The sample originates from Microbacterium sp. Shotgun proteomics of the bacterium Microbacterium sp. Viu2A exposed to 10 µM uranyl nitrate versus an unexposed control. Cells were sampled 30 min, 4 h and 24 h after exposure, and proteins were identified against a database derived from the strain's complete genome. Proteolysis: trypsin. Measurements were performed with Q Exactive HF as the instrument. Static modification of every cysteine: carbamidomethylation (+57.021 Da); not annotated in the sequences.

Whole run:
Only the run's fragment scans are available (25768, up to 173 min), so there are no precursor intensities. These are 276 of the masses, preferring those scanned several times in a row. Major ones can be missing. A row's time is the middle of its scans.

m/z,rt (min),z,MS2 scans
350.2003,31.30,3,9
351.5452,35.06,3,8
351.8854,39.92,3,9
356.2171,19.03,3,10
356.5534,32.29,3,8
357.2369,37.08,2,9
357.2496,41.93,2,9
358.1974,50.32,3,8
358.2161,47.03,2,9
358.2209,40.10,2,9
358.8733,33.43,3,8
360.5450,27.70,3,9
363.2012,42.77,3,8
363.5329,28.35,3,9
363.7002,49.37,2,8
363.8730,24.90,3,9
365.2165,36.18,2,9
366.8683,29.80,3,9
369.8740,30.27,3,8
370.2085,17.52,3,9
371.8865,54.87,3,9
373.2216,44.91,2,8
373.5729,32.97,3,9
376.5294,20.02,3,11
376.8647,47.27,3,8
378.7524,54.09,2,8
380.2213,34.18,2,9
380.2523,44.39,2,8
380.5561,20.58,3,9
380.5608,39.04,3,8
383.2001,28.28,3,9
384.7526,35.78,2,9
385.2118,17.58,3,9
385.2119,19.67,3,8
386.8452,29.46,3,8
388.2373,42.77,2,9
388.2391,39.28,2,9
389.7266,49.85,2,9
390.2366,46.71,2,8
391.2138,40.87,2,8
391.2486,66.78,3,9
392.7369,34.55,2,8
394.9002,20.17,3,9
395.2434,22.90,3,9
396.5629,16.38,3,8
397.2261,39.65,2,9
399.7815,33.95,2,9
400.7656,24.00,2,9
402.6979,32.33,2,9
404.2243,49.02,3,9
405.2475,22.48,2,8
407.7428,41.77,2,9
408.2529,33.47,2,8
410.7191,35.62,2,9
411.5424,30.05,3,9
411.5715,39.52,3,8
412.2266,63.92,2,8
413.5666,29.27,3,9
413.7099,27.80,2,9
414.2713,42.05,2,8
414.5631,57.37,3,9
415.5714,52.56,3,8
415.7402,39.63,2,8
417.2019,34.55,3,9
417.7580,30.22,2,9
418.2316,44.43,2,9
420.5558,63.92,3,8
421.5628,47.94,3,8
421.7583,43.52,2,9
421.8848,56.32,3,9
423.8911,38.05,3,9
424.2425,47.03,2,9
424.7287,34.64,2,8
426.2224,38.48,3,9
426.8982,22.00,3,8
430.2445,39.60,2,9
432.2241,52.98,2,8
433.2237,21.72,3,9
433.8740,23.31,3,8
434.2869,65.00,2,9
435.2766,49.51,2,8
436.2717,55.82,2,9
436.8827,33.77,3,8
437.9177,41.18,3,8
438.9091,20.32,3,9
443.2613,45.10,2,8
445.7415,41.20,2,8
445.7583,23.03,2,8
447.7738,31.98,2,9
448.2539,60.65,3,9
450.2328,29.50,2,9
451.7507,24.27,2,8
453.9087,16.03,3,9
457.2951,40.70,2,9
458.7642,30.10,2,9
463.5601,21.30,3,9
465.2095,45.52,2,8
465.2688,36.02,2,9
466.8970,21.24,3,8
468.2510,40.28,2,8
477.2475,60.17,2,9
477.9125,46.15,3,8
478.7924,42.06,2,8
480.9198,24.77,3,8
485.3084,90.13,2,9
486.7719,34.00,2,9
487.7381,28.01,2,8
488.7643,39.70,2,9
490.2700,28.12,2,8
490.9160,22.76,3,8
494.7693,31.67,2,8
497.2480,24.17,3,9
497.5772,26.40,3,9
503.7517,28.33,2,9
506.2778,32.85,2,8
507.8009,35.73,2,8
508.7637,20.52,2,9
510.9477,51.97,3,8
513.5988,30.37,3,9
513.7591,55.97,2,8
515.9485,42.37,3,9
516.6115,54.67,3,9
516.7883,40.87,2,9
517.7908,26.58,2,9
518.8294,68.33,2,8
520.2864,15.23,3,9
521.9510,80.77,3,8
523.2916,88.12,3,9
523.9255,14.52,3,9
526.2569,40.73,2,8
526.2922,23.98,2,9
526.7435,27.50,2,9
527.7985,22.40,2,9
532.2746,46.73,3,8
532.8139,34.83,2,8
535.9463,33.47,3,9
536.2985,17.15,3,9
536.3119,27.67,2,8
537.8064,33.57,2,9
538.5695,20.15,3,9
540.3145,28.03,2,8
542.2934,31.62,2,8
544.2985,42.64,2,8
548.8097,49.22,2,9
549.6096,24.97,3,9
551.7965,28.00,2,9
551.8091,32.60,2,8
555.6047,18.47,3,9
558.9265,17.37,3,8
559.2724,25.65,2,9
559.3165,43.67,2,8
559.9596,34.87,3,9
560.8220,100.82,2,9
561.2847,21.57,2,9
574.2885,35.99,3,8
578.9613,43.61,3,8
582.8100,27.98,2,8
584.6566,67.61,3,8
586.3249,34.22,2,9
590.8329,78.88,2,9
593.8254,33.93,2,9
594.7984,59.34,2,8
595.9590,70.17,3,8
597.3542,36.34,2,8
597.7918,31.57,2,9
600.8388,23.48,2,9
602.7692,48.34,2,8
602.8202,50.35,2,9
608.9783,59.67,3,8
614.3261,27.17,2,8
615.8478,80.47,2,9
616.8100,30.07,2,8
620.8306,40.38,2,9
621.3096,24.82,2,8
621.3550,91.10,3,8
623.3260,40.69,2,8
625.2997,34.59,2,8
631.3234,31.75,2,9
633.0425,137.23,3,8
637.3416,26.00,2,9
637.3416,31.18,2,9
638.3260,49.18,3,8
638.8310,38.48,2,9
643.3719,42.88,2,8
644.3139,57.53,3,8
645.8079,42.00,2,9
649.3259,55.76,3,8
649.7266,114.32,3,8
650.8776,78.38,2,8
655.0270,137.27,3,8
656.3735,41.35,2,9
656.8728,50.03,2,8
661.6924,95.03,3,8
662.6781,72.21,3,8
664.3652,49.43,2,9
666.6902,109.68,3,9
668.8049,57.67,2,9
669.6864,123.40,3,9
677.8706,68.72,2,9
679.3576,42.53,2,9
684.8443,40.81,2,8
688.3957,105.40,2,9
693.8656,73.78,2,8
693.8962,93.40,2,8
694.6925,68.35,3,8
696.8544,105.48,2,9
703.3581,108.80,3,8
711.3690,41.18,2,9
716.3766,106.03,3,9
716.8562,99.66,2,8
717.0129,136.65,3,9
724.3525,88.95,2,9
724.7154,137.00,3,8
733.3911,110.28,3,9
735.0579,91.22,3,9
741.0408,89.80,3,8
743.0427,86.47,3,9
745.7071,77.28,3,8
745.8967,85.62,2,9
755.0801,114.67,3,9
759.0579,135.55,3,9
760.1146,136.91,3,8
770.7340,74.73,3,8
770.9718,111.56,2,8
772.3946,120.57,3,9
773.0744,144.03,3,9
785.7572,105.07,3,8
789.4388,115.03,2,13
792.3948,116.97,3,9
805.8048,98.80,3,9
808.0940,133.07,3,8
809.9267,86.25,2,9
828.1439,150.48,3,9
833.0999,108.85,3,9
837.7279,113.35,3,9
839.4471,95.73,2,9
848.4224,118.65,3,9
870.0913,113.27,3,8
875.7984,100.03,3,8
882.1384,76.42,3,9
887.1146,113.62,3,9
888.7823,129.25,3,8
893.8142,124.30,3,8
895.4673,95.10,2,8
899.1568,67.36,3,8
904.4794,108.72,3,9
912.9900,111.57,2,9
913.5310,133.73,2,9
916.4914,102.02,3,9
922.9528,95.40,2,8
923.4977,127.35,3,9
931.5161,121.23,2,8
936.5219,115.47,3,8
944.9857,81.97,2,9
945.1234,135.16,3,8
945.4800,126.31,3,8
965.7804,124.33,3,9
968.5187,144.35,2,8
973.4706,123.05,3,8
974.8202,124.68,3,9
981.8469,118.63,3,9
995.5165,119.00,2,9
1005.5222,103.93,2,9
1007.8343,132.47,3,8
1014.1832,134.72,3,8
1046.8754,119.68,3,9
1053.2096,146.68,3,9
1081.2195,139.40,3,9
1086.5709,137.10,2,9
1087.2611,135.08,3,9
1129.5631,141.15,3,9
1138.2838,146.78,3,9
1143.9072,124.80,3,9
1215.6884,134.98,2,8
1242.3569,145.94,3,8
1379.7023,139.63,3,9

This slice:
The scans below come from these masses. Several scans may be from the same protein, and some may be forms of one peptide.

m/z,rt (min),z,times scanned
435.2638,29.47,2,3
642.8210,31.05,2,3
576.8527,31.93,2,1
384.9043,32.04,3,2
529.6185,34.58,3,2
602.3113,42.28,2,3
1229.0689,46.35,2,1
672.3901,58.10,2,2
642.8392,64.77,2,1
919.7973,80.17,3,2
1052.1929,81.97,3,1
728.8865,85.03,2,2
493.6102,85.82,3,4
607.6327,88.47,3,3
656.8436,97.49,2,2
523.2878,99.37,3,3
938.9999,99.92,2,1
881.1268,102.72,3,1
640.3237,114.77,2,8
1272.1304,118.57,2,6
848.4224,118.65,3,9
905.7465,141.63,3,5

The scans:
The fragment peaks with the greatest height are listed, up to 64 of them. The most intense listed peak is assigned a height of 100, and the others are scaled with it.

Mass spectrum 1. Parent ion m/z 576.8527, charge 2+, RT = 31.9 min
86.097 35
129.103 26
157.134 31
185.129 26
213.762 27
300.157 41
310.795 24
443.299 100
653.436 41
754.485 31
Peaks accounted for: 443.299 is y4, 653.436 is y6, 754.485 is y7, 185.129 is b2, 300.157 is b3, 129.103 is y1-H2O, 157.134 is a2, 86.097 is imm(L/I)
Suggested sequence: LADVTPIPAKK (0.99)
Protein: Bifunctional dTDP-4-dehydrorhamnose 3,5-epimerase family protein/NAD(P)-dependent oxidoreductase (NMQ05_11505, A0ACD4B2H5, Microbacterium maritypicum)

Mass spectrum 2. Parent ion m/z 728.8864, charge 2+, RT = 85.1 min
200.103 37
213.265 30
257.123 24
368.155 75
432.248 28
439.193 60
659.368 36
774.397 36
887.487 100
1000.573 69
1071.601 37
Peaks accounted for: 432.248 is y4, 659.368 is y7, 774.397 is y8, 887.487 is y9, 1000.573 is y10, 1071.601 is y11, 368.155 is b4-H2O, 439.193 is b5-H2O, 200.103 is AQ internal, 257.123 is GAQ internal
Suggested sequence: EGAQALIDAGVDAVK (0.90)
Protein: IMP dehydrogenase (guaB, A0ACD4B9H0, Microbacterium maritypicum)

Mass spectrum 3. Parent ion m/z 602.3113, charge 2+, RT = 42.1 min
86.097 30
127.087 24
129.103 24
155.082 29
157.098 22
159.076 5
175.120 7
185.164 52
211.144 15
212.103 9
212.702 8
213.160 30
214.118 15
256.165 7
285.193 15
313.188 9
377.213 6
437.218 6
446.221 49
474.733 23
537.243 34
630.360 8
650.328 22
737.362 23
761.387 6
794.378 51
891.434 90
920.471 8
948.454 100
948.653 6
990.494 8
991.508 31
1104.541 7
Peaks accounted for: 175.120 is y1, 377.213 is y3, 537.243 is y4, 650.328 is y5, 737.362 is y6, 794.378 is y7, 891.434 is y8, 446.221 is y8++, 948.454 is y9, 474.733 is y9++, 1104.541 is y11, 157.098 is b2, 256.165 is b3, 313.188 is b4, 437.218 is y8-H2O++, 129.103 is a2, 285.193 is a4, 127.087 is GP-CO internal, 155.082 is GP internal, 212.103 is GPG internal, 214.118 is GVG internal, 86.097 is imm(L/I)
Suggested sequence: VGVGPGSICTTR (0.99)
Protein: IMP dehydrogenase (guaB, A0ACD4B9H0, Microbacterium maritypicum)

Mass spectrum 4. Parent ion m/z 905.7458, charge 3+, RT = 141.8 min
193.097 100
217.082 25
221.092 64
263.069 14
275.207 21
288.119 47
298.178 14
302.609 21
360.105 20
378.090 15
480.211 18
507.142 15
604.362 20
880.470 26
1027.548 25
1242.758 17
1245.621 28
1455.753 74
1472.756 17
Peaks accounted for: 275.207 is y2, 604.362 is y5, 880.470 is y7, 1027.548 is y8, 1245.621 is y10, 1455.753 is y12, 221.092 is b2, 193.097 is a2, 217.082 is TD internal, 263.069 is M[Oxidation]D internal, 288.119 is TDA internal, 298.178 is PLS internal, 360.105 is DDE internal, 507.142 is M[Oxidation]DDE internal
Suggested sequence: GYTDAVM[Oxidation]DDEFPLSMFFETLDKK (0.90)
Protein: Uncharacterized protein (MLI01_26230, A0A4Y4B7H5, Microbacterium maritypicum)

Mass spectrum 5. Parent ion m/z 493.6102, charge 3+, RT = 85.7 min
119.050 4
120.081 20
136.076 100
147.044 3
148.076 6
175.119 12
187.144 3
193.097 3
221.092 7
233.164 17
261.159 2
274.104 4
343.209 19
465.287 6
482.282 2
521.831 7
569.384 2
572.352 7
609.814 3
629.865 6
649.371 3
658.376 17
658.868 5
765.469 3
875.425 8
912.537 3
Peaks accounted for: 175.119 is y1, 343.209 is y3, 465.287 is y8++, 521.831 is y9++, 572.352 is y10++, 629.865 is y11++, 658.376 is y12++, 221.092 is b2, 482.282 is y4-NH3, 765.469 is y7-NH3, 912.537 is y8-NH3, 649.371 is y12-H2O++, 193.097 is a2, 233.164 is LF-CO internal, 261.159 is LF internal, 274.104 is GDT internal, 120.081 is imm(F), 136.076 is imm(Y)
Suggested sequence: YGDTLFAVLRPAR (0.99)
Protein: Magnesium and cobalt transport protein CorA (NMQ05_00795, A0ACD4B5Y4, Microbacterium maritypicum)

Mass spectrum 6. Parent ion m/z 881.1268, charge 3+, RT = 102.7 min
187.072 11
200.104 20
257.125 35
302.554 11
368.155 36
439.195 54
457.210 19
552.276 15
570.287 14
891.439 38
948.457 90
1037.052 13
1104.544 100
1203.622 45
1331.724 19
Compared with scan 3, the neutral mass is about 1437.75 Da heavier. Shared peaks include that scan's y8, y9 and y11.
Peaks accounted for: 891.439 is y8, 948.457 is y9, 1104.544 is y11, 1203.622 is y12, 1331.724 is y13, 187.072 is b2, 457.210 is b5, 570.287 is b6, 368.155 is b4-H2O, 439.195 is b5-H2O, 552.276 is b6-H2O, 200.104 is AQ internal, 257.125 is GAQ internal
Suggested sequence: EGAQALIDAGVDAVKVGVGPGSICTTR (0.90)
Protein: IMP dehydrogenase (guaB, A0ACD4B9H0, Microbacterium maritypicum)

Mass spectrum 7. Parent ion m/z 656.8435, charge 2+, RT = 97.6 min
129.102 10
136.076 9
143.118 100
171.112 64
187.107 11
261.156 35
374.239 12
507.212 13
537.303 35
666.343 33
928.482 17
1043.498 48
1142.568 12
Peaks accounted for: 261.156 is y2, 374.239 is y3, 537.303 is y4, 666.343 is y5, 928.482 is y7, 1043.498 is y8, 1142.568 is y9, 171.112 is b2, 129.102 is y1-H2O, 143.118 is a2, 136.076 is imm(Y)
Suggested sequence: GLVDYVEYLNK (0.99)
Protein: DNA gyrase subunit B (gyrB, A0A4Y4B511, Microbacterium maritypicum)

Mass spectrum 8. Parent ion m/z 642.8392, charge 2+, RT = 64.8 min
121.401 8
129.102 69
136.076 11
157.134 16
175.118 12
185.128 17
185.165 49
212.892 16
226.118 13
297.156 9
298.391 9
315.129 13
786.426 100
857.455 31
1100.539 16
Peaks accounted for: 175.118 is y1, 786.426 is y6, 857.455 is y7, 1100.539 is y9, 185.128 is b2, 157.134 is a2, 226.118 is PQ internal, 297.156 is QAP internal, 315.129 is ADQ internal
Suggested sequence: IADQAPQWSLR (0.90)
Protein: Glycosyltransferase (PWF71_10720, A0AAJ5SHE8, Microbacterium maritypicum)

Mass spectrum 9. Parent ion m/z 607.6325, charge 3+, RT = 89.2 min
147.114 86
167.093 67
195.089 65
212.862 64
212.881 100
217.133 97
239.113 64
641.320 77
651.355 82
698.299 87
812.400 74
Peaks accounted for: 147.114 is y1, 651.355 is y5, 239.113 is b2, 698.299 is b6
Suggested sequence: THMRGDLPFDPFM[Oxidation]IK (0.90)
Protein: Uncharacterized protein (MLI01_26230, A0A4Y4B7H5, Microbacterium maritypicum)

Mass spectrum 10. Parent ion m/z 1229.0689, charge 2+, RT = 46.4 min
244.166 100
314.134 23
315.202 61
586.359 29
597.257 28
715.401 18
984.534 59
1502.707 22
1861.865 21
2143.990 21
Peaks accounted for: 244.166 is y2, 315.202 is y3, 586.359 is y6, 715.401 is y7, 984.534 is y10, 2143.990 is y22, 314.134 is b3, 597.257 is b6
Suggested sequence: PESPADETESNTGGTPATEGTIAPK (0.90)
Protein: DNA gyrase subunit B (gyrB, A0A4Y4B511, Microbacterium maritypicum)

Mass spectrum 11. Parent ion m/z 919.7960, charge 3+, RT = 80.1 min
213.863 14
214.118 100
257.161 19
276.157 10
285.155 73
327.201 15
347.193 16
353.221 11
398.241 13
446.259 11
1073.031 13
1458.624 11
Peaks accounted for: 276.157 is y2, 347.193 is y3, 446.259 is y4, 1073.031 is y19++, 214.118 is b3, 285.155 is b4, 398.241 is b5, 257.161 is a4, 327.201 is AAAI internal
Suggested sequence: AAAAITNLDLPERASAM[Oxidation]LDDQQVAEK (0.90)
Protein: Uncharacterized protein (MLI01_26230, A0A4Y4B7H5, Microbacterium maritypicum)

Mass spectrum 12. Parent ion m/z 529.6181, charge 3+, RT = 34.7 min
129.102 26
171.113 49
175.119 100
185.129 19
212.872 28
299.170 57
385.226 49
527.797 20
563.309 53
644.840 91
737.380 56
Peaks accounted for: 175.119 is y1, 385.226 is y7++, 563.309 is y11++, 644.840 is y12++, 737.380 is y14++, 171.113 is b2, 299.170 is b3
Suggested sequence: LGQYAAVDARPAAQR (0.99)
Protein: Glycosyltransferase (NMQ05_11465, A0ACD4B2E7, Microbacterium maritypicum)

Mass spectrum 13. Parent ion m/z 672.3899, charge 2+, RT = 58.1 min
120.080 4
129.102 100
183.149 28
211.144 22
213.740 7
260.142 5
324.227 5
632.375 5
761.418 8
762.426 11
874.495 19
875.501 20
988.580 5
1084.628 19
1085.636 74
Peaks accounted for: 632.375 is y6, 761.418 is y7, 874.495 is y8, 1084.628 is y10, 260.142 is b2, 875.501 is y8 isotope
Suggested sequence: MKPIIESTVGIR (0.90)
Protein: Uncharacterized protein (MLI01_26230, A0A4Y4B7H5, Microbacterium maritypicum)

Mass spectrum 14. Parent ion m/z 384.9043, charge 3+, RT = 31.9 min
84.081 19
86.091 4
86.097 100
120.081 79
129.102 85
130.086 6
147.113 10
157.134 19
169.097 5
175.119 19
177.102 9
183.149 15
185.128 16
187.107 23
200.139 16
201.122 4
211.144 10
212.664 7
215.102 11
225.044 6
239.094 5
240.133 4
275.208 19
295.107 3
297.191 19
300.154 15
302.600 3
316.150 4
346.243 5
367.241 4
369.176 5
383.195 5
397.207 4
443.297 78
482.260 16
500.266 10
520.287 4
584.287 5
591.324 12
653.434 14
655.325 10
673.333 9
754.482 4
The same neutral mass as scan 1, in a different charge state and at about the same time. The peaks in common include that scan's b2, b3, y4, y6 and y7.
Peaks accounted for: 147.113 is y1, 275.208 is y2, 346.243 is y3, 443.297 is y4, 653.434 is y6, 754.482 is y7, 185.128 is b2, 300.154 is b3, 500.266 is b5, 129.102 is y1-H2O, 130.086 is y1-NH3, 482.260 is b5-H2O, 157.134 is a2, 169.097 is PA internal, 183.149 is PI-CO internal, 187.107 is DV-CO internal, 200.139 is AK internal, 201.122 is VT internal, 211.144 is PI internal, 215.102 is DV internal, 297.191 is PAK internal, 316.150 is DVT internal, 84.081 is imm(K-NH3), 86.097 is imm(L/I)
Suggested sequence: LADVTPIPAKK (0.99)
Protein: Bifunctional dTDP-4-dehydrorhamnose 3,5-epimerase family protein/NAD(P)-dependent oxidoreductase (NMQ05_11505, A0ACD4B2H5, Microbacterium maritypicum)

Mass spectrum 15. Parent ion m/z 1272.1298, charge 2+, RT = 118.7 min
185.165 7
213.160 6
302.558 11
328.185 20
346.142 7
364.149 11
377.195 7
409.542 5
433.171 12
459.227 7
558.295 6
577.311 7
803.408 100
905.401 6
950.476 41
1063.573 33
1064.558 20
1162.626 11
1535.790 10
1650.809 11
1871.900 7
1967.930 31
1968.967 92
Peaks accounted for: 377.195 is y3, 577.311 is y5, 803.408 is y7, 950.476 is y8, 1063.573 is y9, 1162.626 is y10, 1535.790 is y14, 1650.809 is y15, 1967.930 is y18, 213.160 is b2, 328.185 is b3, 558.295 is b5-H2O, 185.165 is a2, 346.142 is DFT-H2O internal, 364.149 is DFT internal, 433.171 is PGYD internal
Suggested sequence: LVDFTPGYDTNSAVLFPETVAMR (0.99)
Protein: Uncharacterized protein (MLI01_26230, A0A4Y4B7H5, Microbacterium maritypicum)

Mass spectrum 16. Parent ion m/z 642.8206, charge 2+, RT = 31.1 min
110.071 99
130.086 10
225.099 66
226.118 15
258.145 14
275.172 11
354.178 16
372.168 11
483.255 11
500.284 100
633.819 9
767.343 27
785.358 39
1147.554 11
Peaks accounted for: 275.172 is y2, 500.284 is y4, 225.099 is b2, 372.168 is b3, 785.358 is b8, 130.086 is y1-NH3, 258.145 is y2-NH3, 483.255 is y4-NH3, 767.343 is b8-H2O, 633.819 is p-H2O++, 226.118 is PQ internal, 354.178 is PQQ internal, 110.071 is imm(H)
Suggested sequence: HSFADGGIPQQK (0.90)
Protein: DNA gyrase subunit B (gyrB, A0A4Y4B511, Microbacterium maritypicum)

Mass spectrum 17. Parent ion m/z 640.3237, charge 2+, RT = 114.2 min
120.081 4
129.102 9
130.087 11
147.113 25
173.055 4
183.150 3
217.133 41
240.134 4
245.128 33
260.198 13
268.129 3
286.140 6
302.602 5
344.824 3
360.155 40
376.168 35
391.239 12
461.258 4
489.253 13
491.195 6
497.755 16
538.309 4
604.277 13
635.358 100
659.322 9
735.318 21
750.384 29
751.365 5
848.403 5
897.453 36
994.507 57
Peaks accounted for: 147.113 is y1, 260.198 is y2, 391.239 is y3, 538.309 is y4, 635.358 is y5, 750.384 is y6, 897.453 is y7, 994.507 is y8, 497.755 is y8++, 173.055 is b2, 286.140 is b3, 129.102 is y1-H2O, 130.087 is y1-NH3, 268.129 is b3-H2O, 217.133 is PF-CO internal, 245.128 is PF internal, 360.155 is PFD internal, 376.168 is PFM internal, 489.253 is PFMI internal, 491.195 is DPFM internal, 604.277 is PFDPF internal, 735.318 is PFDPFM internal, 120.081 is imm(F)
Suggested sequence: GDLPFDPFMIK (0.99)
Protein: Uncharacterized protein (MLI01_26230, A0A4Y4B7H5, Microbacterium maritypicum)

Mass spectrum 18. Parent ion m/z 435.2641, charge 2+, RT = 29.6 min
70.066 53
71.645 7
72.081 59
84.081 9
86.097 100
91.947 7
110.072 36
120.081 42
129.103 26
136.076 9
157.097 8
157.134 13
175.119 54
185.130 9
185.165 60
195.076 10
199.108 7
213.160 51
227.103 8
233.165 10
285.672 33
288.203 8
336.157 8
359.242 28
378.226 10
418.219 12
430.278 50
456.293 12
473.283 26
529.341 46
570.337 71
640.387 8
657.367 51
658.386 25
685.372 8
Peaks accounted for: 175.119 is y1, 473.283 is y5, 570.337 is y6, 285.672 is y6++, 657.367 is y7, 213.160 is b2, 185.165 is a2, 129.103 is GV-CO internal, 157.097 is GV internal, 70.066 is imm(P), 72.081 is imm(V), 86.097 is imm(L/I)
Suggested sequence: VLSPGVAAR (0.98)
Protein: Large extracellular alpha-helical protein (F6W70_05900, A0AAD3X449, Microbacterium maritypicum)

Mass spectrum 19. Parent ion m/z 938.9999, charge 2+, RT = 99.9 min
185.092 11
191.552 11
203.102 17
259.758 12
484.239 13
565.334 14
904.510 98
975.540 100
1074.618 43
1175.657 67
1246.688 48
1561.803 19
Peaks accounted for: 565.334 is y5, 904.510 is y8, 975.540 is y9, 1074.618 is y10, 1175.657 is y11, 1246.688 is y12, 1561.803 is y15, 203.102 is b2, 185.092 is b2-H2O, 484.239 is b5-H2O
Suggested sequence: TTIDAEATVAPLEFAVTK (0.90)
Protein: branched-chain-amino-acid transaminase (ilvE, A0A4Y4B6E4, Microbacterium maritypicum)

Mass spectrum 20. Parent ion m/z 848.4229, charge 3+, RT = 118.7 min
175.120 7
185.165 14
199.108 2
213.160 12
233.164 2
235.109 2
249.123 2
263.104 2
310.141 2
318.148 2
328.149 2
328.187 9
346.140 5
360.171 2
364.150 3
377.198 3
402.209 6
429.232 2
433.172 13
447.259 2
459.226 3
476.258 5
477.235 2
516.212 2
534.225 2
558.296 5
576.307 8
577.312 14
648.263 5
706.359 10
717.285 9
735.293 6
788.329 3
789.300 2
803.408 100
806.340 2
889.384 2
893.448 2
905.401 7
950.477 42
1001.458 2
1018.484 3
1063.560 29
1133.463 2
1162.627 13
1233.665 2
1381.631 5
The same neutral mass as scan 15, at another charge and at about the same time. The peaks in common include that scan's b2, b3, y3, y5, y7, y8, y9 and y10.
Peaks accounted for: 175.120 is y1, 377.198 is y3, 577.312 is y5, 706.359 is y6, 803.408 is y7, 402.209 is y7++, 950.477 is y8, 1063.560 is y9, 1162.627 is y10, 1233.665 is y11, 213.160 is b2, 328.187 is b3, 576.307 is b5, 893.448 is b8, 1381.631 is b13, 360.171 is y3-NH3, 558.296 is b5-H2O, 185.165 is a2, 199.108 is TP internal, 235.109 is DF-CO internal, 249.123 is FT internal, 263.104 is DF internal, 310.141 is PET-H2O internal, 318.148 is PGY internal, 328.149 is PET internal, 346.140 is DFT-H2O internal, 364.150 is DFT internal, 433.172 is PGYD internal, 648.263 is PGYDTN internal
Suggested sequence: LVDFTPGYDTNSAVLFPETVAMR (0.99)
Protein: Uncharacterized protein (MLI01_26230, A0A4Y4B7H5, Microbacterium maritypicum)

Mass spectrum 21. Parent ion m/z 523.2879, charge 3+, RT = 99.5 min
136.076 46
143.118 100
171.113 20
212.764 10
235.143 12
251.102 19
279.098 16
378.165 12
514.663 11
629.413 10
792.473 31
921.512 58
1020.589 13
Compared with scan 7, the neutral mass is about 255.17 Da heavier. Recurring here: that scan's b2. Moved by the same mass: that scan's y3 to 629.413 (y5 here), y4 to 792.473 (y6 here), y5 to 921.512 (y7 here).
Peaks accounted for: 629.413 is y5, 792.473 is y6, 921.512 is y7, 1020.589 is y8, 171.113 is b2, 143.118 is a2, 251.102 is DY-CO internal, 279.098 is DY internal, 378.165 is VDY internal, 136.076 is imm(Y)
Suggested sequence: GLVDYVEYLNKVR (0.90)
Protein: DNA gyrase subunit B (gyrB, A0A4Y4B511, Microbacterium maritypicum)

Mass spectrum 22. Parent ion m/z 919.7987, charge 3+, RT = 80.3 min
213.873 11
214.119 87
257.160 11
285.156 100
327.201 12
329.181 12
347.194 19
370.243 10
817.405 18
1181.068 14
The same precursor as scan 11 and at about the same time. Recurring here: scan 11's b3, b4 and y3.
Peaks accounted for: 347.194 is y3, 817.405 is y7, 214.119 is b3, 285.156 is b4, 329.181 is y3-H2O, 257.160 is a4, 327.201 is AAAI internal
Suggested sequence: AAAAITNLDLPERASAM[Oxidation]LDDQQVAEK (0.60)
Protein: Uncharacterized protein (MLI01_26230, A0A4Y4B7H5, Microbacterium maritypicum), if the peptide is right

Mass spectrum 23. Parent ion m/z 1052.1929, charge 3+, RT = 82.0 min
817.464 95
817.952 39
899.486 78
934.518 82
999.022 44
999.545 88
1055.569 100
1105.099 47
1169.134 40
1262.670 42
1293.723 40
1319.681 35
Peaks accounted for: 1293.723 is y12, 817.464 is y15++, 934.518 is y17++, 999.022 is y18++, 1055.569 is y19++, 1105.099 is y20++, 1169.134 is y21++
Suggested sequence: AMADENGEQVLEAYPSRPVQVQGLNSVPR (0.90)
Protein: Translation initiation factor IF-2 (infB, A0AAD4A005, Microbacterium maritypicum)

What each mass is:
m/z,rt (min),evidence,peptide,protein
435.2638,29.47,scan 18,VLSPGVAAR,Large extracellular alpha-helical protein (A0AAD3X449)
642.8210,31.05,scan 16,HSFADGGIPQQK,gyrB
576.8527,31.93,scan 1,LADVTPIPAKK,"Bifunctional dTDP-4-dehydrorhamnose 3,5-epimerase family protein/NAD(P)-dependent oxidoreductase (A0ACD4B2H5)"
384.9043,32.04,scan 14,LADVTPIPAKK,"Bifunctional dTDP-4-dehydrorhamnose 3,5-epimerase family protein/NAD(P)-dependent oxidoreductase (A0ACD4B2H5)"
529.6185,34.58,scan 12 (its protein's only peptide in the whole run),LGQYAAVDARPAAQR,Glycosyltransferase (A0ACD4B2E7) (rests on one peptide)
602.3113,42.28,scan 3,VGVGPGSICTTR,guaB
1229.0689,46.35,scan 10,PESPADETESNTGGTPATEGTIAPK,gyrB
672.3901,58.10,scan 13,MKPIIESTVGIR,Uncharacterized protein (A0A4Y4B7H5)
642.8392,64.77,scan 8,IADQAPQWSLR,Glycosyltransferase (A0AAJ5SHE8)
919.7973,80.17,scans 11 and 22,AAAAITNLDLPERASAM[Oxidation]LDDQQVAEK,Uncharacterized protein (A0A4Y4B7H5)
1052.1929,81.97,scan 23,AMADENGEQVLEAYPSRPVQVQGLNSVPR,infB
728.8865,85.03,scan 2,EGAQALIDAGVDAVK,guaB
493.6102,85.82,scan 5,YGDTLFAVLRPAR,Magnesium and cobalt transport protein CorA (A0ACD4B5Y4)
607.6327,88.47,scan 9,THMRGDLPFDPFM[Oxidation]IK,Uncharacterized protein (A0A4Y4B7H5)
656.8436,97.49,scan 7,GLVDYVEYLNK,gyrB
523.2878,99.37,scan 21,GLVDYVEYLNKVR,gyrB
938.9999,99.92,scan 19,TTIDAEATVAPLEFAVTK,ilvE
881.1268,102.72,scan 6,EGAQALIDAGVDAVKVGVGPGSICTTR,guaB
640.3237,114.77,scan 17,GDLPFDPFMIK,Uncharacterized protein (A0A4Y4B7H5)
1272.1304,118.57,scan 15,LVDFTPGYDTNSAVLFPETVAMR,Uncharacterized protein (A0A4Y4B7H5)
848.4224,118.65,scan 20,LVDFTPGYDTNSAVLFPETVAMR,Uncharacterized protein (A0A4Y4B7H5)
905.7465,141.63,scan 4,GYTDAVM[Oxidation]DDEFPLSMFFETLDKK,Uncharacterized protein (A0A4Y4B7H5)

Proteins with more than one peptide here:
- Scans 2, 3 and 6: 3 peptides of IMP dehydrogenase (guaB, A0ACD4B9H0, Microbacterium maritypicum). These scans cover residues 289-315 of its 500 residues.
- Scans 4, 9, 11, 13, 15, 17 and 20: 6 peptides of Uncharacterized protein (MLI01_26230, A0A4Y4B7H5, Microbacterium maritypicum). These scans cover residues 174-196, 221-246, 258-272 and 441-475 of its 479 residues. Scan 22 may belong here too.
- Scans 7, 10, 16 and 21: 4 peptides of DNA gyrase subunit B (gyrB, A0A4Y4B511, Microbacterium maritypicum). These scans cover residues 3-27, 172-183 and 266-278 of its 689 residues.